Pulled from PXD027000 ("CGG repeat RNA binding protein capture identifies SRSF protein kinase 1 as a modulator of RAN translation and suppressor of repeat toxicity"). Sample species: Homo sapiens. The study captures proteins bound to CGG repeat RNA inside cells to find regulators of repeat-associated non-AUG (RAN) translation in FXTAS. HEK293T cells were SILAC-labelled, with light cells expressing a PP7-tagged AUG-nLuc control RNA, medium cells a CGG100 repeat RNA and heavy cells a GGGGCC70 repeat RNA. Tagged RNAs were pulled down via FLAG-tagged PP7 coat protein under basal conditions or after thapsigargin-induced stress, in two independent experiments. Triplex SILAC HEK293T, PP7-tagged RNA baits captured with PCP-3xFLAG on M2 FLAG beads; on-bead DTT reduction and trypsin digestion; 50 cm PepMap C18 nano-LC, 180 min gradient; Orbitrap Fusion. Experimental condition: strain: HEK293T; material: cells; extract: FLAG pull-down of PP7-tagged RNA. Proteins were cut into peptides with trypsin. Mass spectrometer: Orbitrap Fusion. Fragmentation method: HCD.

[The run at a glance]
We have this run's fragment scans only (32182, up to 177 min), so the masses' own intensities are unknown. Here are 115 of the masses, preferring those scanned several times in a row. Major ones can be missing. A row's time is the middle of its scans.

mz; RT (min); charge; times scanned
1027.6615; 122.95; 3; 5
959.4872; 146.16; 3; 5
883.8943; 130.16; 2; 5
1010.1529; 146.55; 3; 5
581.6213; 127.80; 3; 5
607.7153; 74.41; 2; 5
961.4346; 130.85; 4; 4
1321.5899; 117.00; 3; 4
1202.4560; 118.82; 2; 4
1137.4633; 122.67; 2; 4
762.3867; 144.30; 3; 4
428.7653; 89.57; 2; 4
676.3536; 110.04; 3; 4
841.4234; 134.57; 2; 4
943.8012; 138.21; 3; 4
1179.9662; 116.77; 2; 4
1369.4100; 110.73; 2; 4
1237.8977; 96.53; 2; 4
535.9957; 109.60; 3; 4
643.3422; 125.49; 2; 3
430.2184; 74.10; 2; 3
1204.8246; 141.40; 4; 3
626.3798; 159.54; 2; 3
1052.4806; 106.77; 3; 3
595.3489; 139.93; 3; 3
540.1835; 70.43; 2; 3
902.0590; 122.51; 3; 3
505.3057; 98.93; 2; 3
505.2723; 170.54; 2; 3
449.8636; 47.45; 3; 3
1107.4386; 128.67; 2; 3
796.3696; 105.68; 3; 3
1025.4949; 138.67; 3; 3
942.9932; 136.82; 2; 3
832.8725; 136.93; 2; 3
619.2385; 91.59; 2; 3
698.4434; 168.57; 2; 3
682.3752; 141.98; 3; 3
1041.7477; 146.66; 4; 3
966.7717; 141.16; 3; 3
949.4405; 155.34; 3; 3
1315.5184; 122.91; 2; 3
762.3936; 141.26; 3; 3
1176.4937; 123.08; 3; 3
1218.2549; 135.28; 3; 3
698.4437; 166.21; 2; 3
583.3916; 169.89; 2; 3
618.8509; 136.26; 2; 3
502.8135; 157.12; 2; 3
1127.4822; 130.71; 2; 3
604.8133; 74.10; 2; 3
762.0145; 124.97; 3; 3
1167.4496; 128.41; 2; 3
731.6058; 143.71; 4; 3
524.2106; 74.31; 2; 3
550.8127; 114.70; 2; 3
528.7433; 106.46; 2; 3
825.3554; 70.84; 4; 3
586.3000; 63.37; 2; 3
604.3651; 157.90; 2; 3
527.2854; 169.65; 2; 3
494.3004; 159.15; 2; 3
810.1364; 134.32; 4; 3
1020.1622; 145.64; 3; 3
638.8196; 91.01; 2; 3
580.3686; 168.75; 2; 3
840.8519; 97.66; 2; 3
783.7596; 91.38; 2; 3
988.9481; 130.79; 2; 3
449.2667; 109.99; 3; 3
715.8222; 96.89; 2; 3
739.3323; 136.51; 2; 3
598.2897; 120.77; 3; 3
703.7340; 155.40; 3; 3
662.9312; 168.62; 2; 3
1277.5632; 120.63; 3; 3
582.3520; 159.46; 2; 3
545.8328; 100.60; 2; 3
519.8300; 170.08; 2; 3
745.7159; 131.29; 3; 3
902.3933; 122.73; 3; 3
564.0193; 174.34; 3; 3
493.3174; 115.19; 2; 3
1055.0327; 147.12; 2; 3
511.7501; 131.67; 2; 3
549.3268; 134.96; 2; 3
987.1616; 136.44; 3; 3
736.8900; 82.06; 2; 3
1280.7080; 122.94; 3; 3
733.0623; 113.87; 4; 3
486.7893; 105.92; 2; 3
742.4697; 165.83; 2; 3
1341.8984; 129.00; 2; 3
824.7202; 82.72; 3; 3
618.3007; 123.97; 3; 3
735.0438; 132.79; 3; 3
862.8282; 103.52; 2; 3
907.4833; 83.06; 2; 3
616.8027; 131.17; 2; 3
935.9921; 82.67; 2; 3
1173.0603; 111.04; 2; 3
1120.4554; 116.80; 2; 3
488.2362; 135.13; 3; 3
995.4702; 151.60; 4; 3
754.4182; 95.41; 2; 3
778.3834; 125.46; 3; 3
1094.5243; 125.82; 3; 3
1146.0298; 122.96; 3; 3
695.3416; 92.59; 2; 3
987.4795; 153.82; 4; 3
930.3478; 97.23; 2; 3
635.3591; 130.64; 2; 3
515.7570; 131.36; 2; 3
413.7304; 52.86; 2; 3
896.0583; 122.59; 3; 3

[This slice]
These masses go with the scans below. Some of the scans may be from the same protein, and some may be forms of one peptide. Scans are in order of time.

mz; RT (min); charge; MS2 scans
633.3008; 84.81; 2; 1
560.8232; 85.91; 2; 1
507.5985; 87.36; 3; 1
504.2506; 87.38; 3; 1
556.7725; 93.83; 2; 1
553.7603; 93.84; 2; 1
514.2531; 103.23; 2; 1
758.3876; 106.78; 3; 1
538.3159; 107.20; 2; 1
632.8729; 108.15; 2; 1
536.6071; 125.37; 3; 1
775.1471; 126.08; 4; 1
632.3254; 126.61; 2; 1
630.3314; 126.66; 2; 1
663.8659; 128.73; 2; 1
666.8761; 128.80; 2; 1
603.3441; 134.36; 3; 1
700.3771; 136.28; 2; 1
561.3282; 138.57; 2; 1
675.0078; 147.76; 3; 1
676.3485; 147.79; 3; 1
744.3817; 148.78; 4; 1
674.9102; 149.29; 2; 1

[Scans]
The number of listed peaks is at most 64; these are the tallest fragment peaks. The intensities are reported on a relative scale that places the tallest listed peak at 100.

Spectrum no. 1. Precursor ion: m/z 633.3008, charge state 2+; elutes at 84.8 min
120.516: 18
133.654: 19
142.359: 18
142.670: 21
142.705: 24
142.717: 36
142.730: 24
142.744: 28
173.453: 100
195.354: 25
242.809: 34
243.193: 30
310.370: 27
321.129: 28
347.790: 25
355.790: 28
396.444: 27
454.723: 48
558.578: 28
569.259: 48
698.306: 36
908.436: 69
Hits: {"IDEPLEGSEDR(+6)": "80%"}
Assigned peaks:
120.516: 18 "unassigned"
133.654: 19 "unassigned"
142.359: 18 "unassigned"
142.670: 21 "unassigned"
142.705: 24 "unassigned"
142.717: 36 "unassigned"
142.730: 24 "unassigned"
142.744: 28 "unassigned"
173.453: 100 "unassigned"
195.354: 25 "unassigned"
242.809: 34 "unassigned"
243.193: 30 "unassigned"
310.370: 27 "unassigned"
321.129: 28 "unassigned"
347.790: 25 "unassigned"
355.790: 28 "unassigned"
396.444: 27 "unassigned"
454.723: 48 "y8++"
558.578: 28 "unassigned"
569.259: 48 "y5"
698.306: 36 "y6"
908.436: 69 "y8"

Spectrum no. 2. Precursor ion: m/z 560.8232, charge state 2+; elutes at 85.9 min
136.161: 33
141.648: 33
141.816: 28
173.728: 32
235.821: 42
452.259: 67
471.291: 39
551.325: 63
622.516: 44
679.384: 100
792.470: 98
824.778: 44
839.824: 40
Hits: {"LSQLQVEAAR(+6)": "90%"}
Assigned peaks:
136.161: 33 "unassigned"
141.648: 33 "unassigned"
141.816: 28 "unassigned"
173.728: 32 "unassigned"
235.821: 42 "unassigned"
452.259: 67 "y4"
471.291: 39 "unassigned"
551.325: 63 "y5"
622.516: 44 "unassigned"
679.384: 100 "y6"
792.470: 98 "y7"
824.778: 44 "unassigned"
839.824: 40 "unassigned"

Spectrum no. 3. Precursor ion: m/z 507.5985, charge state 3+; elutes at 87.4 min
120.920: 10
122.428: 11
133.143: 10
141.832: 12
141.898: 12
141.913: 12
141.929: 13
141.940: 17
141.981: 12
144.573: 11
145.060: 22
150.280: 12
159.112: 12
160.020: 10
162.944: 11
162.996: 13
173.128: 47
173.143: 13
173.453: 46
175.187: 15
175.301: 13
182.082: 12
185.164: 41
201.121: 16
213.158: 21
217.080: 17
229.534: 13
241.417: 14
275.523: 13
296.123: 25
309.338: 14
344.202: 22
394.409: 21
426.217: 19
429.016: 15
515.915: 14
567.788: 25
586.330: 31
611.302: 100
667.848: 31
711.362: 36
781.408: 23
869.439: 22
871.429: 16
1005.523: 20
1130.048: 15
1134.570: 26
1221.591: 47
Hits: {"VSISEGDDK(+4)IEYR(+6)": "99%"}
Assigned peaks:
120.920: 10 "unassigned"
122.428: 11 "unassigned"
133.143: 10 "unassigned"
141.832: 12 "unassigned"
141.898: 12 "unassigned"
141.913: 12 "unassigned"
141.929: 13 "unassigned"
141.940: 17 "unassigned"
141.981: 12 "unassigned"
144.573: 11 "unassigned"
145.060: 22 "unassigned"
150.280: 12 "unassigned"
159.112: 12 "a2"
160.020: 10 "unassigned"
162.944: 11 "unassigned"
162.996: 13 "unassigned"
173.128: 47 "unassigned"
173.143: 13 "unassigned"
173.453: 46 "unassigned"
175.187: 15 "unassigned"
175.301: 13 "unassigned"
182.082: 12 "unassigned"
185.164: 41 "unassigned"
201.121: 16 "unassigned"
213.158: 21 "unassigned"
217.080: 17 "unassigned"
229.534: 13 "unassigned"
241.417: 14 "unassigned"
275.523: 13 "unassigned"
296.123: 25 "unassigned"
309.338: 14 "unassigned"
344.202: 22 "y2"
394.409: 21 "unassigned"
426.217: 19 "unassigned"
429.016: 15 "unassigned"
515.915: 14 "unassigned"
567.788: 25 "y9++"
586.330: 31 "y4"
611.302: 100 "y10++"
667.848: 31 "y11++"
711.362: 36 "y12++"
781.408: 23 "unassigned"
869.439: 22 "unassigned"
871.429: 16 "unassigned"
1005.523: 20 "y8"
1130.048: 15 "unassigned"
1134.570: 26 "y9"
1221.591: 47 "y10"

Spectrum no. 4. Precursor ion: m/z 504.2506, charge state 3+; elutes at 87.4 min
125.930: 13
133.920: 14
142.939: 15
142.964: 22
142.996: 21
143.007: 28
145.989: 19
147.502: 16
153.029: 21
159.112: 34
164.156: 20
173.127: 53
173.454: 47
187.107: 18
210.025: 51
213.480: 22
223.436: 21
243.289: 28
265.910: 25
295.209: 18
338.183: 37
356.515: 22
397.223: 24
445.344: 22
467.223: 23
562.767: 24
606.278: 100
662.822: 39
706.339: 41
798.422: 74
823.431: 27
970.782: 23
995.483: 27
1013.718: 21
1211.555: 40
Against scan 3, the neutral mass is about 10.04 Da lighter. Moved by the same mass, divided by the ion's charge: scan 3's y8 to 995.483, y9++ to 562.767, y10 to 1211.555, y10++ to 606.278, y11++ to 662.822.
Hits: {"VSISEGDDKIEYR": "99%"}
Assigned peaks:
125.930: 13 "unassigned"
133.920: 14 "unassigned"
142.939: 15 "unassigned"
142.964: 22 "unassigned"
142.996: 21 "unassigned"
143.007: 28 "unassigned"
145.989: 19 "unassigned"
147.502: 16 "unassigned"
153.029: 21 "unassigned"
159.112: 34 "a2"
164.156: 20 "unassigned"
173.127: 53 "unassigned"
173.454: 47 "unassigned"
187.107: 18 "b2"
210.025: 51 "unassigned"
213.480: 22 "unassigned"
223.436: 21 "unassigned"
243.289: 28 "unassigned"
265.910: 25 "unassigned"
295.209: 18 "unassigned"
338.183: 37 "y2"
356.515: 22 "unassigned"
397.223: 24 "unassigned"
445.344: 22 "unassigned"
467.223: 23 "y3"
562.767: 24 "y9++"
606.278: 100 "y10++"
662.822: 39 "y11++"
706.339: 41 "y12++"
798.422: 74 "unassigned"
823.431: 27 "y6"
970.782: 23 "unassigned"
995.483: 27 "y8"
1013.718: 21 "unassigned"
1211.555: 40 "y10"

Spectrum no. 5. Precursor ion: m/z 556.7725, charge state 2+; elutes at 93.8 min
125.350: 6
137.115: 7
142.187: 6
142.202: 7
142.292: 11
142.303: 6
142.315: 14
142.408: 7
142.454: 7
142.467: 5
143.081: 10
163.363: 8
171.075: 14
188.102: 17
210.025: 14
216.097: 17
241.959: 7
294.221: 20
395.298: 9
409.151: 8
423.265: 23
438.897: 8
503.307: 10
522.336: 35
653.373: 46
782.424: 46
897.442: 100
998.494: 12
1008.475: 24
Hits: {"NTDEMVELR(+6)": "99%"}
Assigned peaks:
125.350: 6 "unassigned"
137.115: 7 "unassigned"
142.187: 6 "unassigned"
142.202: 7 "unassigned"
142.292: 11 "unassigned"
142.303: 6 "unassigned"
142.315: 14 "unassigned"
142.408: 7 "unassigned"
142.454: 7 "unassigned"
142.467: 5 "unassigned"
143.081: 10 "unassigned"
163.363: 8 "unassigned"
171.075: 14 "unassigned"
188.102: 17 "a2"
210.025: 14 "unassigned"
216.097: 17 "b2"
241.959: 7 "unassigned"
294.221: 20 "y2"
395.298: 9 "unassigned"
409.151: 8 "unassigned"
423.265: 23 "y3"
438.897: 8 "unassigned"
503.307: 10 "unassigned"
522.336: 35 "y4"
653.373: 46 "y5"
782.424: 46 "y6"
897.442: 100 "y7"
998.494: 12 "y8"
1008.475: 24 "unassigned"

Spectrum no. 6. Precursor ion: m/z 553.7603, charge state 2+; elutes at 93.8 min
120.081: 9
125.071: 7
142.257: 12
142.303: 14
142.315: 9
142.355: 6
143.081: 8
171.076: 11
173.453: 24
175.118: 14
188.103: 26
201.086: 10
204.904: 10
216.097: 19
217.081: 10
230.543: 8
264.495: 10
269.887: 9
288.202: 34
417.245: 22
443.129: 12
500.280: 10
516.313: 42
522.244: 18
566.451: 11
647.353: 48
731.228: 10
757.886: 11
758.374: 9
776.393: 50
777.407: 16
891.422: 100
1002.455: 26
Compared with scan 5, this peptide measures about 6.02 Da lighter. Shared peaks include scan 5's b2. Moved by the same mass: that scan's y2 to 288.202, y3 to 417.245, y4 to 516.313, y5 to 647.353, y6 to 776.393.
Hits: {"NTDEMVELR": "99%"}
Assigned peaks:
120.081: 9 "unassigned"
125.071: 7 "unassigned"
142.257: 12 "unassigned"
142.303: 14 "unassigned"
142.315: 9 "unassigned"
142.355: 6 "unassigned"
143.081: 8 "unassigned"
171.076: 11 "unassigned"
173.453: 24 "unassigned"
175.118: 14 "y1"
188.103: 26 "a2"
201.086: 10 "unassigned"
204.904: 10 "unassigned"
216.097: 19 "b2"
217.081: 10 "int TD"
230.543: 8 "unassigned"
264.495: 10 "unassigned"
269.887: 9 "unassigned"
288.202: 34 "y2"
417.245: 22 "y3"
443.129: 12 "unassigned"
500.280: 10 "unassigned"
516.313: 42 "y4"
522.244: 18 "unassigned"
566.451: 11 "unassigned"
647.353: 48 "y5"
731.228: 10 "unassigned"
757.886: 11 "unassigned"
758.374: 9 "unassigned"
776.393: 50 "y6"
777.407: 16 "unassigned"
891.422: 100 "y7"
1002.455: 26 "unassigned"

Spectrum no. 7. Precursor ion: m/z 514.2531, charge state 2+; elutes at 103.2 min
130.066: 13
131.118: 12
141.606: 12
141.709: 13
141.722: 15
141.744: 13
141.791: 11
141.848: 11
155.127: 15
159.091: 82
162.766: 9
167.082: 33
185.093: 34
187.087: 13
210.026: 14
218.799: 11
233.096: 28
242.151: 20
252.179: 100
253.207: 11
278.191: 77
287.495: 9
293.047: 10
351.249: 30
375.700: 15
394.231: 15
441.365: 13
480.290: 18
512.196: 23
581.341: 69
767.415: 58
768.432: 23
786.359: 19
Hits: {"EMWTEVPK(+8)": "99%"}
Assigned peaks:
130.066: 13 "unassigned"
131.118: 12 "unassigned"
141.606: 12 "unassigned"
141.709: 13 "unassigned"
141.722: 15 "unassigned"
141.744: 13 "unassigned"
141.791: 11 "unassigned"
141.848: 11 "unassigned"
155.127: 15 "y1"
159.091: 82 "imm(W)"
162.766: 9 "unassigned"
167.082: 33 "unassigned"
185.093: 34 "unassigned"
187.087: 13 "unassigned"
210.026: 14 "unassigned"
218.799: 11 "unassigned"
233.096: 28 "a2"
242.151: 20 "unassigned"
252.179: 100 "y2"
253.207: 11 "unassigned"
278.191: 77 "unassigned"
287.495: 9 "unassigned"
293.047: 10 "unassigned"
351.249: 30 "y3"
375.700: 15 "y6-NH3++"
394.231: 15 "unassigned"
441.365: 13 "unassigned"
480.290: 18 "y4"
512.196: 23 "unassigned"
581.341: 69 "y5"
767.415: 58 "y6"
768.432: 23 "unassigned"
786.359: 19 "unassigned"

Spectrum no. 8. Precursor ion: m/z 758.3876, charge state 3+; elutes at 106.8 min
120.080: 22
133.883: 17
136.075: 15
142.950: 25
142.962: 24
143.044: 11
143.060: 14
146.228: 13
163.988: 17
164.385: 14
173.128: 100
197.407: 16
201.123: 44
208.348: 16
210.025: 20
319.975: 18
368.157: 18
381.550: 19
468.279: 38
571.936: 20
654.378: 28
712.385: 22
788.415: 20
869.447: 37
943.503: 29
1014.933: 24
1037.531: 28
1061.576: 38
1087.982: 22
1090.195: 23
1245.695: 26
Hits: {"TVTSFYNQSAIDAAAEK(+8)PSVR(+10)": "90%"}
Assigned peaks:
120.080: 22 "imm(F)"
133.883: 17 "unassigned"
136.075: 15 "imm(Y)"
142.950: 25 "unassigned"
142.962: 24 "unassigned"
143.044: 11 "unassigned"
143.060: 14 "unassigned"
146.228: 13 "unassigned"
163.988: 17 "unassigned"
164.385: 14 "unassigned"
173.128: 100 "a2"
197.407: 16 "unassigned"
201.123: 44 "b2"
208.348: 16 "unassigned"
210.025: 20 "unassigned"
319.975: 18 "unassigned"
368.157: 18 "unassigned"
381.550: 19 "unassigned"
468.279: 38 "y4"
571.936: 20 "unassigned"
654.378: 28 "unassigned"
712.385: 22 "unassigned"
788.415: 20 "unassigned"
869.447: 37 "y16++"
943.503: 29 "unassigned"
1014.933: 24 "unassigned"
1037.531: 28 "unassigned"
1061.576: 38 "y10"
1087.982: 22 "unassigned"
1090.195: 23 "unassigned"
1245.695: 26 "y12"

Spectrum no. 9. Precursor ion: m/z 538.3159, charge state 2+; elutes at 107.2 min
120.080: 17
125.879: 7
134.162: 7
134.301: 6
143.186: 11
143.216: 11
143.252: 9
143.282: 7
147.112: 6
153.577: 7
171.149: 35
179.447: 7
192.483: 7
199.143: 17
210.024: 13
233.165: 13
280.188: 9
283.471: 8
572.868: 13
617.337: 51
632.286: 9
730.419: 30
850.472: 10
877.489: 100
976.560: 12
Hits: {"VVFLNTQVR": "85%"}
Assigned peaks:
120.080: 17 "imm(F)"
125.879: 7 "unassigned"
134.162: 7 "unassigned"
134.301: 6 "unassigned"
143.186: 11 "unassigned"
143.216: 11 "unassigned"
143.252: 9 "unassigned"
143.282: 7 "unassigned"
147.112: 6 "unassigned"
153.577: 7 "unassigned"
171.149: 35 "a2"
179.447: 7 "unassigned"
192.483: 7 "unassigned"
199.143: 17 "b2"
210.024: 13 "unassigned"
233.165: 13 "unassigned"
280.188: 9 "unassigned"
283.471: 8 "unassigned"
572.868: 13 "unassigned"
617.337: 51 "y5"
632.286: 9 "unassigned"
730.419: 30 "y6"
850.472: 10 "unassigned"
877.489: 100 "y7"
976.560: 12 "y8"

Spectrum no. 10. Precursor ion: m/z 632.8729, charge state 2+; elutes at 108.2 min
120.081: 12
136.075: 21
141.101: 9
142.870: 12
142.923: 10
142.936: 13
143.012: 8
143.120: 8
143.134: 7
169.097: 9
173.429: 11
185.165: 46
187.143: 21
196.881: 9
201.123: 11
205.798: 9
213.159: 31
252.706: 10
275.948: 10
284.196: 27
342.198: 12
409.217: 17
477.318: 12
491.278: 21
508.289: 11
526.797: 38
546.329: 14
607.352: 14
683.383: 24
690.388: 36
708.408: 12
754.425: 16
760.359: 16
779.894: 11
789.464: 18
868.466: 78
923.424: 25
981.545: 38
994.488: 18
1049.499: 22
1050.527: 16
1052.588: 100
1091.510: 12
Hits: {"IVALNAHTFLR(+10)": "99%"}
Assigned peaks:
120.081: 12 "imm(F)"
136.075: 21 "unassigned"
141.101: 9 "unassigned"
142.870: 12 "unassigned"
142.923: 10 "unassigned"
142.936: 13 "unassigned"
143.012: 8 "unassigned"
143.120: 8 "unassigned"
143.134: 7 "unassigned"
169.097: 9 "unassigned"
173.429: 11 "unassigned"
185.165: 46 "a2"
187.143: 21 "unassigned"
196.881: 9 "unassigned"
201.123: 11 "unassigned"
205.798: 9 "unassigned"
213.159: 31 "b2"
252.706: 10 "unassigned"
275.948: 10 "unassigned"
284.196: 27 "b3"
342.198: 12 "y5++"
409.217: 17 "unassigned"
477.318: 12 "unassigned"
491.278: 21 "y8++"
508.289: 11 "unassigned"
526.797: 38 "y9++"
546.329: 14 "y4"
607.352: 14 "unassigned"
683.383: 24 "y5"
690.388: 36 "unassigned"
708.408: 12 "unassigned"
754.425: 16 "y6"
760.359: 16 "unassigned"
779.894: 11 "unassigned"
789.464: 18 "unassigned"
868.466: 78 "y7"
923.424: 25 "unassigned"
981.545: 38 "y8"
994.488: 18 "unassigned"
1049.499: 22 "unassigned"
1050.527: 16 "unassigned"
1052.588: 100 "y9"
1091.510: 12 "unassigned"

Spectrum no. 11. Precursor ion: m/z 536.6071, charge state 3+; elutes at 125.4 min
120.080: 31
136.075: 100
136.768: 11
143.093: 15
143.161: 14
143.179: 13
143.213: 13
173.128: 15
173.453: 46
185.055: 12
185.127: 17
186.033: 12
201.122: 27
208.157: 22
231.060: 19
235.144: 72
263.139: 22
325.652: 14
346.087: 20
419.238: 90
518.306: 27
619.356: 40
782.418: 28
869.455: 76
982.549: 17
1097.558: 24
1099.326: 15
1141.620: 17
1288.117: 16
Hits: {"YVFTDISYSIPHR(+10)": "99%"}
Assigned peaks:
120.080: 31 "imm(F)"
136.075: 100 "imm(Y)"
136.768: 11 "unassigned"
143.093: 15 "unassigned"
143.161: 14 "unassigned"
143.179: 13 "unassigned"
143.213: 13 "unassigned"
173.128: 15 "int IS-CO"
173.453: 46 "unassigned"
185.055: 12 "unassigned"
185.127: 17 "y1"
186.033: 12 "unassigned"
201.122: 27 "int IS"
208.157: 22 "unassigned"
231.060: 19 "unassigned"
235.144: 72 "a2"
263.139: 22 "b2"
325.652: 14 "unassigned"
346.087: 20 "unassigned"
419.238: 90 "y3"
518.306: 27 "unassigned"
619.356: 40 "y5"
782.418: 28 "y6"
869.455: 76 "y7"
982.549: 17 "unassigned"
1097.558: 24 "y9"
1099.326: 15 "unassigned"
1141.620: 17 "unassigned"
1288.117: 16 "unassigned"

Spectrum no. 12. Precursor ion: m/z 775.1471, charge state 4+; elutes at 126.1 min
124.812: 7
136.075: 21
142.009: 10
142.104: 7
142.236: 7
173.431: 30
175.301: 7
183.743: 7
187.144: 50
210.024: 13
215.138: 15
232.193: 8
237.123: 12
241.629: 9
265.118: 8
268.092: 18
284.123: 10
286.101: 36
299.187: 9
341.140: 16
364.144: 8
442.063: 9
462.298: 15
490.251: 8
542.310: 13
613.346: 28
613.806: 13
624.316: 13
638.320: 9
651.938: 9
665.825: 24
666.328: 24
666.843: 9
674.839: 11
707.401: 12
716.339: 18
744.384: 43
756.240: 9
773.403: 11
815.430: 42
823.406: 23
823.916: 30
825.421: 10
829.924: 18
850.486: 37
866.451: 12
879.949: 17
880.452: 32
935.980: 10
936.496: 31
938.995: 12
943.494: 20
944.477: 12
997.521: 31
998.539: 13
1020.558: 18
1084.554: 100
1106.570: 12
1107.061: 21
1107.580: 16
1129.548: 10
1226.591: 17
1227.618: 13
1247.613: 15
Hits: {"TLTSQDDK(+4)PLNYGHALLPGEGAAMAEYVK(+4)": "90%"}
Assigned peaks:
124.812: 7 "unassigned"
136.075: 21 "imm(Y)"
142.009: 10 "unassigned"
142.104: 7 "unassigned"
142.236: 7 "unassigned"
173.431: 30 "unassigned"
175.301: 7 "unassigned"
183.743: 7 "unassigned"
187.144: 50 "a2"
210.024: 13 "unassigned"
215.138: 15 "b2"
232.193: 8 "y2-H2O"
237.123: 12 "unassigned"
241.629: 9 "unassigned"
265.118: 8 "unassigned"
268.092: 18 "unassigned"
284.123: 10 "int PGE"
286.101: 36 "unassigned"
299.187: 9 "unassigned"
341.140: 16 "unassigned"
364.144: 8 "unassigned"
442.063: 9 "unassigned"
462.298: 15 "unassigned"
490.251: 8 "unassigned"
542.310: 13 "y4"
613.346: 28 "y5"
613.806: 13 "y12++"
624.316: 13 "unassigned"
638.320: 9 "unassigned"
651.938: 9 "unassigned"
665.825: 24 "unassigned"
666.328: 24 "unassigned"
666.843: 9 "unassigned"
674.839: 11 "unassigned"
707.401: 12 "unassigned"
716.339: 18 "unassigned"
744.384: 43 "y6"
756.240: 9 "unassigned"
773.403: 11 "unassigned"
815.430: 42 "y7"
823.406: 23 "b15++"
823.916: 30 "unassigned"
825.421: 10 "unassigned"
829.924: 18 "unassigned"
850.486: 37 "unassigned"
866.451: 12 "unassigned"
879.949: 17 "b16++"
880.452: 32 "b16++ isotope"
935.980: 10 "unassigned"
936.496: 31 "b17++"
938.995: 12 "unassigned"
943.494: 20 "y9"
944.477: 12 "unassigned"
997.521: 31 "unassigned"
998.539: 13 "unassigned"
1020.558: 18 "unassigned"
1084.554: 100 "unassigned"
1106.570: 12 "b21++"
1107.061: 21 "unassigned"
1107.580: 16 "unassigned"
1129.548: 10 "y11"
1226.591: 17 "y12"
1227.618: 13 "unassigned"
1247.613: 15 "unassigned"

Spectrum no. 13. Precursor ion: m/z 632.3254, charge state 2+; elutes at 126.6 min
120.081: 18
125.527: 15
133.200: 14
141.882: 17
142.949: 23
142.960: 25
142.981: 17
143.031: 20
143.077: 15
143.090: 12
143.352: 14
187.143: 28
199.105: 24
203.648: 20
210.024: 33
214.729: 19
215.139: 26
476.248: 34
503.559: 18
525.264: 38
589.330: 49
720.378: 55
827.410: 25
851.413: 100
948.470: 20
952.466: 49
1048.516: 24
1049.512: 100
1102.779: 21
Hits: {"LTPTMMLYAGR(+10)": "99%"}
Assigned peaks:
120.081: 18 "unassigned"
125.527: 15 "unassigned"
133.200: 14 "unassigned"
141.882: 17 "unassigned"
142.949: 23 "unassigned"
142.960: 25 "unassigned"
142.981: 17 "unassigned"
143.031: 20 "unassigned"
143.077: 15 "unassigned"
143.090: 12 "unassigned"
143.352: 14 "unassigned"
187.143: 28 "a2"
199.105: 24 "unassigned"
203.648: 20 "unassigned"
210.024: 33 "unassigned"
214.729: 19 "unassigned"
215.139: 26 "b2"
476.248: 34 "y4"
503.559: 18 "unassigned"
525.264: 38 "y9++"
589.330: 49 "y5"
720.378: 55 "y6"
827.410: 25 "unassigned"
851.413: 100 "y7"
948.470: 20 "unassigned"
952.466: 49 "y8"
1048.516: 24 "unassigned"
1049.512: 100 "y9"
1102.779: 21 "unassigned"

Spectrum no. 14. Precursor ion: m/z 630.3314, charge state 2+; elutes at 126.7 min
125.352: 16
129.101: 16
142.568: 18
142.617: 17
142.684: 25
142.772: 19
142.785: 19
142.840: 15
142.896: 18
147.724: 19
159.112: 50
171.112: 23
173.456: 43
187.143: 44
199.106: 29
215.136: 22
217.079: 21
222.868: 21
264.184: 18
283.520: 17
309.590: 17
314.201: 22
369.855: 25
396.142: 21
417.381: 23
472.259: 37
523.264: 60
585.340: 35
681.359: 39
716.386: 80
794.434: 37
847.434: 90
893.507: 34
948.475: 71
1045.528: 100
Compared with scan 13, the neutral mass is about 3.99 Da lighter. Recurring here: scan 13's b2. Shifted by that mass: scan 13's y4 to 472.259, y5 to 585.340, y6 to 716.386, y7 to 847.434, y8 to 948.475.
Hits: {"LTPTMMLYAGR(+6)": "99%"}
Assigned peaks:
125.352: 16 "unassigned"
129.101: 16 "unassigned"
142.568: 18 "unassigned"
142.617: 17 "unassigned"
142.684: 25 "unassigned"
142.772: 19 "unassigned"
142.785: 19 "unassigned"
142.840: 15 "unassigned"
142.896: 18 "unassigned"
147.724: 19 "unassigned"
159.112: 50 "unassigned"
171.112: 23 "int TP-CO"
173.456: 43 "unassigned"
187.143: 44 "a2"
199.106: 29 "int TP"
215.136: 22 "b2"
217.079: 21 "unassigned"
222.868: 21 "unassigned"
264.184: 18 "unassigned"
283.520: 17 "unassigned"
309.590: 17 "unassigned"
314.201: 22 "unassigned"
369.855: 25 "unassigned"
396.142: 21 "unassigned"
417.381: 23 "unassigned"
472.259: 37 "y4"
523.264: 60 "y9++"
585.340: 35 "y5"
681.359: 39 "unassigned"
716.386: 80 "y6"
794.434: 37 "unassigned"
847.434: 90 "y7"
893.507: 34 "unassigned"
948.475: 71 "y8"
1045.528: 100 "y9"

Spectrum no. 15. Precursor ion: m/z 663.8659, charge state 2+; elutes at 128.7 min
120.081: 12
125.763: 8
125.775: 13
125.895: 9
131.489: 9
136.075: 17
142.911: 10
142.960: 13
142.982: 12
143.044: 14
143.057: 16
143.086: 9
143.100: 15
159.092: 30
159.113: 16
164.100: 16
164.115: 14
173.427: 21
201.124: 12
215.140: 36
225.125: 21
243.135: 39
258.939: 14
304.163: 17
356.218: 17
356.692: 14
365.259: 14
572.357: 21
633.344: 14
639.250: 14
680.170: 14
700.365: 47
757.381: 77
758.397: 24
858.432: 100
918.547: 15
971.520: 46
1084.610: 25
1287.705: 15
Hits: {"ELLLTGPGLEER": "99%"}
Assigned peaks:
120.081: 12 "unassigned"
125.763: 8 "unassigned"
125.775: 13 "unassigned"
125.895: 9 "unassigned"
131.489: 9 "unassigned"
136.075: 17 "unassigned"
142.911: 10 "unassigned"
142.960: 13 "unassigned"
142.982: 12 "unassigned"
143.044: 14 "unassigned"
143.057: 16 "unassigned"
143.086: 9 "unassigned"
143.100: 15 "unassigned"
159.092: 30 "unassigned"
159.113: 16 "unassigned"
164.100: 16 "unassigned"
164.115: 14 "unassigned"
173.427: 21 "unassigned"
201.124: 12 "unassigned"
215.140: 36 "a2"
225.125: 21 "b2-H2O"
243.135: 39 "b2"
258.939: 14 "unassigned"
304.163: 17 "y2"
356.218: 17 "b3"
356.692: 14 "unassigned"
365.259: 14 "unassigned"
572.357: 21 "unassigned"
633.344: 14 "unassigned"
639.250: 14 "unassigned"
680.170: 14 "unassigned"
700.365: 47 "y6"
757.381: 77 "y7"
758.397: 24 "unassigned"
858.432: 100 "y8"
918.547: 15 "unassigned"
971.520: 46 "y9"
1084.610: 25 "y10"
1287.705: 15 "unassigned"

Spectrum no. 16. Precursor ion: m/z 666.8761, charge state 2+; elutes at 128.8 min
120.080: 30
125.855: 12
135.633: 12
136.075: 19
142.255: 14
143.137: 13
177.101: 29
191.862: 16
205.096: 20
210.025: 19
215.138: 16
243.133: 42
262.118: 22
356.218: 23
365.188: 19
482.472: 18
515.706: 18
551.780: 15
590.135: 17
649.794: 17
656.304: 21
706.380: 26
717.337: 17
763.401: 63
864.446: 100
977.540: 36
Relative to scan 15, the neutral mass is about 6.02 Da heavier. The peaks in common include scan 15's b2 and b3. Shifted by that mass: that scan's y6 to 706.380, y7 to 763.401, y8 to 864.446, y9 to 977.540.
Hits: {"ELLLTGPGLEER(+6)": "90%"}
Assigned peaks:
120.080: 30 "unassigned"
125.855: 12 "unassigned"
135.633: 12 "unassigned"
136.075: 19 "unassigned"
142.255: 14 "unassigned"
143.137: 13 "unassigned"
177.101: 29 "unassigned"
191.862: 16 "unassigned"
205.096: 20 "unassigned"
210.025: 19 "unassigned"
215.138: 16 "a2"
243.133: 42 "b2"
262.118: 22 "unassigned"
356.218: 23 "b3"
365.188: 19 "unassigned"
482.472: 18 "unassigned"
515.706: 18 "unassigned"
551.780: 15 "unassigned"
590.135: 17 "unassigned"
649.794: 17 "unassigned"
656.304: 21 "unassigned"
706.380: 26 "y6"
717.337: 17 "unassigned"
763.401: 63 "y7"
864.446: 100 "y8"
977.540: 36 "y9"

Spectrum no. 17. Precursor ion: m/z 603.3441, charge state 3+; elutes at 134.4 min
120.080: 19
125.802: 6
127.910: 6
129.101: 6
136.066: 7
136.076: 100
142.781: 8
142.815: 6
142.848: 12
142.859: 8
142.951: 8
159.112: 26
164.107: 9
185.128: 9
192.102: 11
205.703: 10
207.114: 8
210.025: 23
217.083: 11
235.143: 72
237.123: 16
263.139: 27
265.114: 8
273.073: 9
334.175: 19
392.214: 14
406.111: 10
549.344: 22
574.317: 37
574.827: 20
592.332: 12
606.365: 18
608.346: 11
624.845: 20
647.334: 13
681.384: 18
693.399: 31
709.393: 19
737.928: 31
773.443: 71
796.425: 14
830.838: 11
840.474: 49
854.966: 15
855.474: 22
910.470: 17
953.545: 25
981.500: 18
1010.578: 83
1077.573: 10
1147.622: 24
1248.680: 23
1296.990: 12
Hits: {"VYAILTHGIFSGPAISR(+6)": "99%"}
Assigned peaks:
120.080: 19 "imm(F)"
125.802: 6 "unassigned"
127.910: 6 "unassigned"
129.101: 6 "unassigned"
136.066: 7 "unassigned"
136.076: 100 "imm(Y)"
142.781: 8 "unassigned"
142.815: 6 "unassigned"
142.848: 12 "unassigned"
142.859: 8 "unassigned"
142.951: 8 "unassigned"
159.112: 26 "unassigned"
164.107: 9 "unassigned"
185.128: 9 "int AI"
192.102: 11 "unassigned"
205.703: 10 "unassigned"
207.114: 8 "unassigned"
210.025: 23 "unassigned"
217.083: 11 "unassigned"
235.143: 72 "a2"
237.123: 16 "unassigned"
263.139: 27 "b2"
265.114: 8 "unassigned"
273.073: 9 "unassigned"
334.175: 19 "b3"
392.214: 14 "unassigned"
406.111: 10 "unassigned"
549.344: 22 "y5"
574.317: 37 "y11++"
574.827: 20 "unassigned"
592.332: 12 "unassigned"
606.365: 18 "y6"
608.346: 11 "unassigned"
624.845: 20 "y12++"
647.334: 13 "unassigned"
681.384: 18 "y13++"
693.399: 31 "y7"
709.393: 19 "unassigned"
737.928: 31 "y14++"
773.443: 71 "y15++"
796.425: 14 "unassigned"
830.838: 11 "unassigned"
840.474: 49 "y8"
854.966: 15 "y16++"
855.474: 22 "b8"
910.470: 17 "unassigned"
953.545: 25 "y9"
981.500: 18 "unassigned"
1010.578: 83 "y10"
1077.573: 10 "unassigned"
1147.622: 24 "y11"
1248.680: 23 "y12"
1296.990: 12 "unassigned"

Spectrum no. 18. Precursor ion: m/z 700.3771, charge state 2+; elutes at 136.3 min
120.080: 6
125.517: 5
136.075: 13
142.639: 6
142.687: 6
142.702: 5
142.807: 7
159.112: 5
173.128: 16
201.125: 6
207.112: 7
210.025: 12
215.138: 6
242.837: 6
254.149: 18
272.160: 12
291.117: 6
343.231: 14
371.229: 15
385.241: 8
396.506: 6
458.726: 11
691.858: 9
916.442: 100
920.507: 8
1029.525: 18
Hits: {"VTAVIPC(cam)FPYAR(+6)": "80%"}
Assigned peaks:
120.080: 6 "imm(F)"
125.517: 5 "unassigned"
136.075: 13 "imm(Y)"
142.639: 6 "unassigned"
142.687: 6 "unassigned"
142.702: 5 "unassigned"
142.807: 7 "unassigned"
159.112: 5 "unassigned"
173.128: 16 "a2"
201.125: 6 "b2"
207.112: 7 "unassigned"
210.025: 12 "unassigned"
215.138: 6 "unassigned"
242.837: 6 "unassigned"
254.149: 18 "b3-H2O"
272.160: 12 "b3"
291.117: 6 "unassigned"
343.231: 14 "a4"
371.229: 15 "b4"
385.241: 8 "unassigned"
396.506: 6 "unassigned"
458.726: 11 "y7++"
691.858: 9 "p-NH3++"
916.442: 100 "y7"
920.507: 8 "unassigned"
1029.525: 18 "y8"

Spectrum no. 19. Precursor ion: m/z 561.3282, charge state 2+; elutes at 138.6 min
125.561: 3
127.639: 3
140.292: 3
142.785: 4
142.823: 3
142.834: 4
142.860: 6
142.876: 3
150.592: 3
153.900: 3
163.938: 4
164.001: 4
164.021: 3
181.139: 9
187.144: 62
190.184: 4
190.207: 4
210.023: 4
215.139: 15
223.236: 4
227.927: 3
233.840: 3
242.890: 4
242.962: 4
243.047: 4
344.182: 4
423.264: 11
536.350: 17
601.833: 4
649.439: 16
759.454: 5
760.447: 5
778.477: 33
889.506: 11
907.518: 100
Hits: {"TLEEILLER(+6)": "99%"}
Assigned peaks:
125.561: 3 "unassigned"
127.639: 3 "unassigned"
140.292: 3 "unassigned"
142.785: 4 "unassigned"
142.823: 3 "unassigned"
142.834: 4 "unassigned"
142.860: 6 "unassigned"
142.876: 3 "unassigned"
150.592: 3 "unassigned"
153.900: 3 "unassigned"
163.938: 4 "unassigned"
164.001: 4 "unassigned"
164.021: 3 "unassigned"
181.139: 9 "y1"
187.144: 62 "a2"
190.184: 4 "unassigned"
190.207: 4 "unassigned"
210.023: 4 "unassigned"
215.139: 15 "b2"
223.236: 4 "unassigned"
227.927: 3 "unassigned"
233.840: 3 "unassigned"
242.890: 4 "unassigned"
242.962: 4 "unassigned"
243.047: 4 "unassigned"
344.182: 4 "b3"
423.264: 11 "y3"
536.350: 17 "y4"
601.833: 4 "unassigned"
649.439: 16 "y5"
759.454: 5 "unassigned"
760.447: 5 "unassigned"
778.477: 33 "y6"
889.506: 11 "y7-H2O"
907.518: 100 "y7"

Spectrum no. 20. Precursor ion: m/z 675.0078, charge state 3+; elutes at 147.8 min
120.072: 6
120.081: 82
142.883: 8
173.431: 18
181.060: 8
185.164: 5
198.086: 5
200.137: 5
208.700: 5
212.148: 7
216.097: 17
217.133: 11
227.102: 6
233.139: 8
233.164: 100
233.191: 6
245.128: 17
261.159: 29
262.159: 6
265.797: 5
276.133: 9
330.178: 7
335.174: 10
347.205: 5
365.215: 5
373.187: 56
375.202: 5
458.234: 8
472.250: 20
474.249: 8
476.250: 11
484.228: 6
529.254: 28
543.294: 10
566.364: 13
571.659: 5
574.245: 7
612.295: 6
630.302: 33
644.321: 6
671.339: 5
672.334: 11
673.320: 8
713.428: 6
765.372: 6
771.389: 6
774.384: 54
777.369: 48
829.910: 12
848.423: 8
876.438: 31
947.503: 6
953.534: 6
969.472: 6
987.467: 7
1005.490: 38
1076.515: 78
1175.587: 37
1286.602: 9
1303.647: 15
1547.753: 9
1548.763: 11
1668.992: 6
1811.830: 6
Hits: {"FLSQPFQVAEVFTGHMGK": "99%"}
Assigned peaks:
120.072: 6 "unassigned"
120.081: 82 "imm(F)"
142.883: 8 "unassigned"
173.431: 18 "unassigned"
181.060: 8 "unassigned"
185.164: 5 "unassigned"
198.086: 5 "int SQ-H2O"
200.137: 5 "unassigned"
208.700: 5 "unassigned"
212.148: 7 "unassigned"
216.097: 17 "int SQ"
217.133: 11 "int PF-CO"
227.102: 6 "unassigned"
233.139: 8 "unassigned"
233.164: 100 "a2"
233.191: 6 "unassigned"
245.128: 17 "int PF"
261.159: 29 "b2"
262.159: 6 "unassigned"
265.797: 5 "unassigned"
276.133: 9 "int FQ"
330.178: 7 "b3-H2O"
335.174: 10 "y3"
347.205: 5 "unassigned"
365.215: 5 "unassigned"
373.187: 56 "int QPF"
375.202: 5 "int FQV"
458.234: 8 "b4-H2O"
472.250: 20 "unassigned"
474.249: 8 "unassigned"
476.250: 11 "b4"
484.228: 6 "unassigned"
529.254: 28 "y5"
543.294: 10 "int PFQVA"
566.364: 13 "unassigned"
571.659: 5 "unassigned"
574.245: 7 "unassigned"
612.295: 6 "y6-H2O"
630.302: 33 "y6"
644.321: 6 "unassigned"
671.339: 5 "unassigned"
672.334: 11 "int PFQVAE"
673.320: 8 "unassigned"
713.428: 6 "unassigned"
765.372: 6 "unassigned"
771.389: 6 "unassigned"
774.384: 54 "y14++"
777.369: 48 "y7"
829.910: 12 "y15-NH3++"
848.423: 8 "b7"
876.438: 31 "y8"
947.503: 6 "b8"
953.534: 6 "unassigned"
969.472: 6 "unassigned"
987.467: 7 "y9-H2O"
1005.490: 38 "y9"
1076.515: 78 "y10"
1175.587: 37 "y11"
1286.602: 9 "unassigned"
1303.647: 15 "y12"
1547.753: 9 "y14"
1548.763: 11 "y14 isotope"
1668.992: 6 "unassigned"
1811.830: 6 "unassigned"

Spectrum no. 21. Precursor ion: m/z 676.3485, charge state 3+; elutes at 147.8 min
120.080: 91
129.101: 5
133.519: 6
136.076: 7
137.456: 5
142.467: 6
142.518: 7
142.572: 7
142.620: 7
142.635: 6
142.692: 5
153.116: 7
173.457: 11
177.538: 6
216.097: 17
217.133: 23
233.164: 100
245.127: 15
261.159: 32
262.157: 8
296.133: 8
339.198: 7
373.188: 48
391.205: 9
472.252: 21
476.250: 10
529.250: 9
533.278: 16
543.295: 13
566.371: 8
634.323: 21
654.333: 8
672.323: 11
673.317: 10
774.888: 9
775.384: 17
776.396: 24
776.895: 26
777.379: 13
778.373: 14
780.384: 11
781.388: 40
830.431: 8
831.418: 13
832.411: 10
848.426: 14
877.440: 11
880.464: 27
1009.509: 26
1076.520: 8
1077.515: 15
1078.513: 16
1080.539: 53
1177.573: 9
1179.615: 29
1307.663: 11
Compared with scan 20, this peptide measures about 4.02 Da heavier. The peaks in common include scan 20's b2, b4 and b7. Shifted by that mass: scan 20's y3 to 339.198, y5 to 533.278, y6 to 634.323, y7 to 781.388, y8 to 880.464.
Hits: {"FLSQPFQVAEVFTGHMGK(+4)": "99%"}
Assigned peaks:
120.080: 91 "imm(F)"
129.101: 5 "unassigned"
133.519: 6 "unassigned"
136.076: 7 "unassigned"
137.456: 5 "unassigned"
142.467: 6 "unassigned"
142.518: 7 "unassigned"
142.572: 7 "unassigned"
142.620: 7 "unassigned"
142.635: 6 "unassigned"
142.692: 5 "unassigned"
153.116: 7 "unassigned"
173.457: 11 "unassigned"
177.538: 6 "unassigned"
216.097: 17 "int SQ"
217.133: 23 "int PF-CO"
233.164: 100 "a2"
245.127: 15 "int PF"
261.159: 32 "b2"
262.157: 8 "unassigned"
296.133: 8 "int TGH"
339.198: 7 "y3"
373.188: 48 "int QPF"
391.205: 9 "y7++"
472.252: 21 "int PFQV"
476.250: 10 "b4"
529.250: 9 "unassigned"
533.278: 16 "y5"
543.295: 13 "unassigned"
566.371: 8 "unassigned"
634.323: 21 "y6"
654.333: 8 "y12++"
672.323: 11 "unassigned"
673.317: 10 "unassigned"
774.888: 9 "unassigned"
775.384: 17 "unassigned"
776.396: 24 "y14++"
776.895: 26 "y14++ isotope"
777.379: 13 "unassigned"
778.373: 14 "unassigned"
780.384: 11 "unassigned"
781.388: 40 "y7"
830.431: 8 "b7-H2O"
831.418: 13 "b7-NH3"
832.411: 10 "unassigned"
848.426: 14 "b7"
877.440: 11 "unassigned"
880.464: 27 "y8"
1009.509: 26 "y9"
1076.520: 8 "unassigned"
1077.515: 15 "unassigned"
1078.513: 16 "unassigned"
1080.539: 53 "y10"
1177.573: 9 "unassigned"
1179.615: 29 "y11"
1307.663: 11 "y12"

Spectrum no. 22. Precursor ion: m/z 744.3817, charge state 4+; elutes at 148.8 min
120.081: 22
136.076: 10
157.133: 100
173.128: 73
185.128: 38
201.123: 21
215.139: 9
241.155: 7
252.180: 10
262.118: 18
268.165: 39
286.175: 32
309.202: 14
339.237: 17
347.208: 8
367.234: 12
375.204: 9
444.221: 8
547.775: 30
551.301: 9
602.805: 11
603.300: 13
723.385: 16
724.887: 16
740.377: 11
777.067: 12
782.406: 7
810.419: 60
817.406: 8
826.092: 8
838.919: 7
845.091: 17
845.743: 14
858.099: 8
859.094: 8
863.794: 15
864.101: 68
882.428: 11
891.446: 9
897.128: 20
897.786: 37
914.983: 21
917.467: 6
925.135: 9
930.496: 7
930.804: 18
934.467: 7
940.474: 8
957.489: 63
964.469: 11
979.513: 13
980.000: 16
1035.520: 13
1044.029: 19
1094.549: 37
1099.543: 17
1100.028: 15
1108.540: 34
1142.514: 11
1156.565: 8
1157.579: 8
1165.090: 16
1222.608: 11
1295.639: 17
Hits: {"ALTVGGFIEEEK(+8)EDLLQHFSTANQGPK(+8)": "99%"}
Assigned peaks:
120.081: 22 "imm(F)"
136.076: 10 "unassigned"
157.133: 100 "a2"
173.128: 73 "int TV-CO"
185.128: 38 "b2"
201.123: 21 "int TV"
215.139: 9 "int LT"
241.155: 7 "unassigned"
252.180: 10 "y2"
262.118: 18 "int GGF"
268.165: 39 "b3-H2O"
286.175: 32 "b3"
309.202: 14 "y3"
339.237: 17 "unassigned"
347.208: 8 "unassigned"
367.234: 12 "b4-H2O"
375.204: 9 "int GGFI"
444.221: 8 "unassigned"
547.775: 30 "y10++"
551.301: 9 "y5"
602.805: 11 "y11-H2O++"
603.300: 13 "y11-NH3++"
723.385: 16 "y7"
724.887: 16 "y13++"
740.377: 11 "unassigned"
777.067: 12 "y20+++"
782.406: 7 "y14++"
810.419: 60 "y8"
817.406: 8 "unassigned"
826.092: 8 "y21+++"
838.919: 7 "unassigned"
845.091: 17 "y22+++"
845.743: 14 "unassigned"
858.099: 8 "unassigned"
859.094: 8 "unassigned"
863.794: 15 "unassigned"
864.101: 68 "y23+++"
882.428: 11 "unassigned"
891.446: 9 "unassigned"
897.128: 20 "y24+++"
897.786: 37 "unassigned"
914.983: 21 "y16++"
917.467: 6 "unassigned"
925.135: 9 "unassigned"
930.496: 7 "unassigned"
930.804: 18 "y25+++"
934.467: 7 "unassigned"
940.474: 8 "y9-NH3"
957.489: 63 "y9"
964.469: 11 "unassigned"
979.513: 13 "y17++"
980.000: 16 "unassigned"
1035.520: 13 "y18-NH3++"
1044.029: 19 "y18++"
1094.549: 37 "y10"
1099.543: 17 "y19-H2O++"
1100.028: 15 "y19-NH3++"
1108.540: 34 "y19++"
1142.514: 11 "unassigned"
1156.565: 8 "y20-NH3++"
1157.579: 8 "unassigned"
1165.090: 16 "y20++"
1222.608: 11 "y11"
1295.639: 17 "y23++"

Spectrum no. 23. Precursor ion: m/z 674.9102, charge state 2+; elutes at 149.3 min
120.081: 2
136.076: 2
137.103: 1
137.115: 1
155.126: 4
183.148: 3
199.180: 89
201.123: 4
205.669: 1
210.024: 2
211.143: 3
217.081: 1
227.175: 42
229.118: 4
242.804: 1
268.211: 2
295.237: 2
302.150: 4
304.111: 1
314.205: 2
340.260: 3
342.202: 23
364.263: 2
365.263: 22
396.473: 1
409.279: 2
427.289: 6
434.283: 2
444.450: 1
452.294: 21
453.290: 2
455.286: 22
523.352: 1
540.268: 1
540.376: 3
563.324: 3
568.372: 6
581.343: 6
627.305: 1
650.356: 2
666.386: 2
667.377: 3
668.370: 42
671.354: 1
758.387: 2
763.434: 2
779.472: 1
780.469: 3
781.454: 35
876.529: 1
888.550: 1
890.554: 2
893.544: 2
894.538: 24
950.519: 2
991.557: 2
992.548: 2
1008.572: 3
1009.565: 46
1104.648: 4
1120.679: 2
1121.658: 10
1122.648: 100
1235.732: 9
Hits: {"IILDLISESPIK(+8)": "99%"}
Assigned peaks:
120.081: 2 "unassigned"
136.076: 2 "unassigned"
137.103: 1 "unassigned"
137.115: 1 "y1-H2O"
155.126: 4 "y1"
183.148: 3 "int PI-CO"
199.180: 89 "a2"
201.123: 4 "int IS"
205.669: 1 "unassigned"
210.024: 2 "unassigned"
211.143: 3 "int PI"
217.081: 1 "int SE"
227.175: 42 "b2"
229.118: 4 "int LD"
242.804: 1 "unassigned"
268.211: 2 "y2"
295.237: 2 "unassigned"
302.150: 4 "unassigned"
304.111: 1 "int SES"
314.205: 2 "int LIS"
340.260: 3 "b3"
342.202: 23 "int ILD"
364.263: 2 "unassigned"
365.263: 22 "y3"
396.473: 1 "unassigned"
409.279: 2 "unassigned"
427.289: 6 "a4"
434.283: 2 "y4-H2O"
444.450: 1 "unassigned"
452.294: 21 "y4"
453.290: 2 "unassigned"
455.286: 22 "b4"
523.352: 1 "unassigned"
540.268: 1 "unassigned"
540.376: 3 "a5"
563.324: 3 "y5-H2O"
568.372: 6 "b5"
581.343: 6 "y5"
627.305: 1 "unassigned"
650.356: 2 "y6-H2O"
666.386: 2 "unassigned"
667.377: 3 "unassigned"
668.370: 42 "y6"
671.354: 1 "unassigned"
758.387: 2 "unassigned"
763.434: 2 "unassigned"
779.472: 1 "unassigned"
780.469: 3 "unassigned"
781.454: 35 "y7"
876.529: 1 "y8-H2O"
888.550: 1 "unassigned"
890.554: 2 "unassigned"
893.544: 2 "unassigned"
894.538: 24 "y8"
950.519: 2 "unassigned"
991.557: 2 "y9-H2O"
992.548: 2 "unassigned"
1008.572: 3 "unassigned"
1009.565: 46 "y9"
1104.648: 4 "y10-H2O"
1120.679: 2 "unassigned"
1121.658: 10 "unassigned"
1122.648: 100 "y10"
1235.732: 9 "y11"

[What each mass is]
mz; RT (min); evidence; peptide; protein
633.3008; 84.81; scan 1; IDEPLEGSEDR(+6) (uncertain); HNRNPK, if the peptide is right
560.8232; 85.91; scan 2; LSQLQVEAAR(+6); RBM27
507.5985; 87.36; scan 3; VSISEGDDK(+4)IEYR(+6); FBL
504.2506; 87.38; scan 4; VSISEGDDKIEYR; FBL
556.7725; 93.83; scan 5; NTDEMVELR(+6); HNRNPK
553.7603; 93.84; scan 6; NTDEMVELR; HNRNPK
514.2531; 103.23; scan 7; EMWTEVPK(+8); SNRPD2
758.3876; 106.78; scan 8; TVTSFYNQSAIDAAAEK(+8)PSVR(+10); BCKDK
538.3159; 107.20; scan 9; VVFLNTQVR; -
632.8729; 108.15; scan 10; IVALNAHTFLR(+10); FBL (or a close relative)
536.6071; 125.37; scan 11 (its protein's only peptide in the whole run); YVFTDISYSIPHR(+10); MRPS22 (rests on one peptide)
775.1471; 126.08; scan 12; TLTSQDDK(+4)PLNYGHALLPGEGAAMAEYVK(+4); NKAP
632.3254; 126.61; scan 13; LTPTMMLYAGR(+10); BCKDK
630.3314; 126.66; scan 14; LTPTMMLYAGR(+6); BCKDK
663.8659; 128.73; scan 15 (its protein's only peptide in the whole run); ELLLTGPGLEER; LRRC47 (rests on one peptide)
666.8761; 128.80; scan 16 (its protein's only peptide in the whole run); ELLLTGPGLEER(+6); LRRC47 (rests on one peptide)
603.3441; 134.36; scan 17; VYAILTHGIFSGPAISR(+6); PRPS1 (or a close relative)
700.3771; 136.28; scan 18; VTAVIPC(cam)FPYAR(+6) (uncertain); PRPS1 (or a close relative), if the peptide is right
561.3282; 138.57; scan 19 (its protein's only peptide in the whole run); TLEEILLER(+6); ZC3H11A (rests on one peptide)
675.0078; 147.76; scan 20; FLSQPFQVAEVFTGHMGK; ATP5F1B
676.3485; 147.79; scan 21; FLSQPFQVAEVFTGHMGK(+4); ATP5F1B
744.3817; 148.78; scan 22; ALTVGGFIEEEK(+8)EDLLQHFSTANQGPK(+8); RBM27
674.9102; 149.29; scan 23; IILDLISESPIK(+8); HNRNPK

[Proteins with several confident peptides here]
- Scans 2 and 22: 2 peptides of RNA-binding protein 27 (RBM27, Q9P2N5). These scans cover residues 926-935 and 977-1003 of its 1060 residues.
- Scans 3, 4 and 10: 2 peptides of rRNA 2'-O-methyltransferase fibrillarin (FBL, P22087). These scans cover residues 123-135 and 245-255 of its 321 residues. 1 of the peptides could also come from a close relative.
- Scans 5, 6 and 23: 2 peptides of Heterogeneous nuclear ribonucleoprotein K (HNRNPK, P61978). These scans cover residues 38-46 and 208-219 of its 463 residues. Scan 1 may belong here too.
- Scans 8, 13 and 14: 2 peptides of Branched-chain alpha-ketoacid dehydrogenase kinase (BCKDK, O14874). These scans cover residues 49-80 of its 412 residues.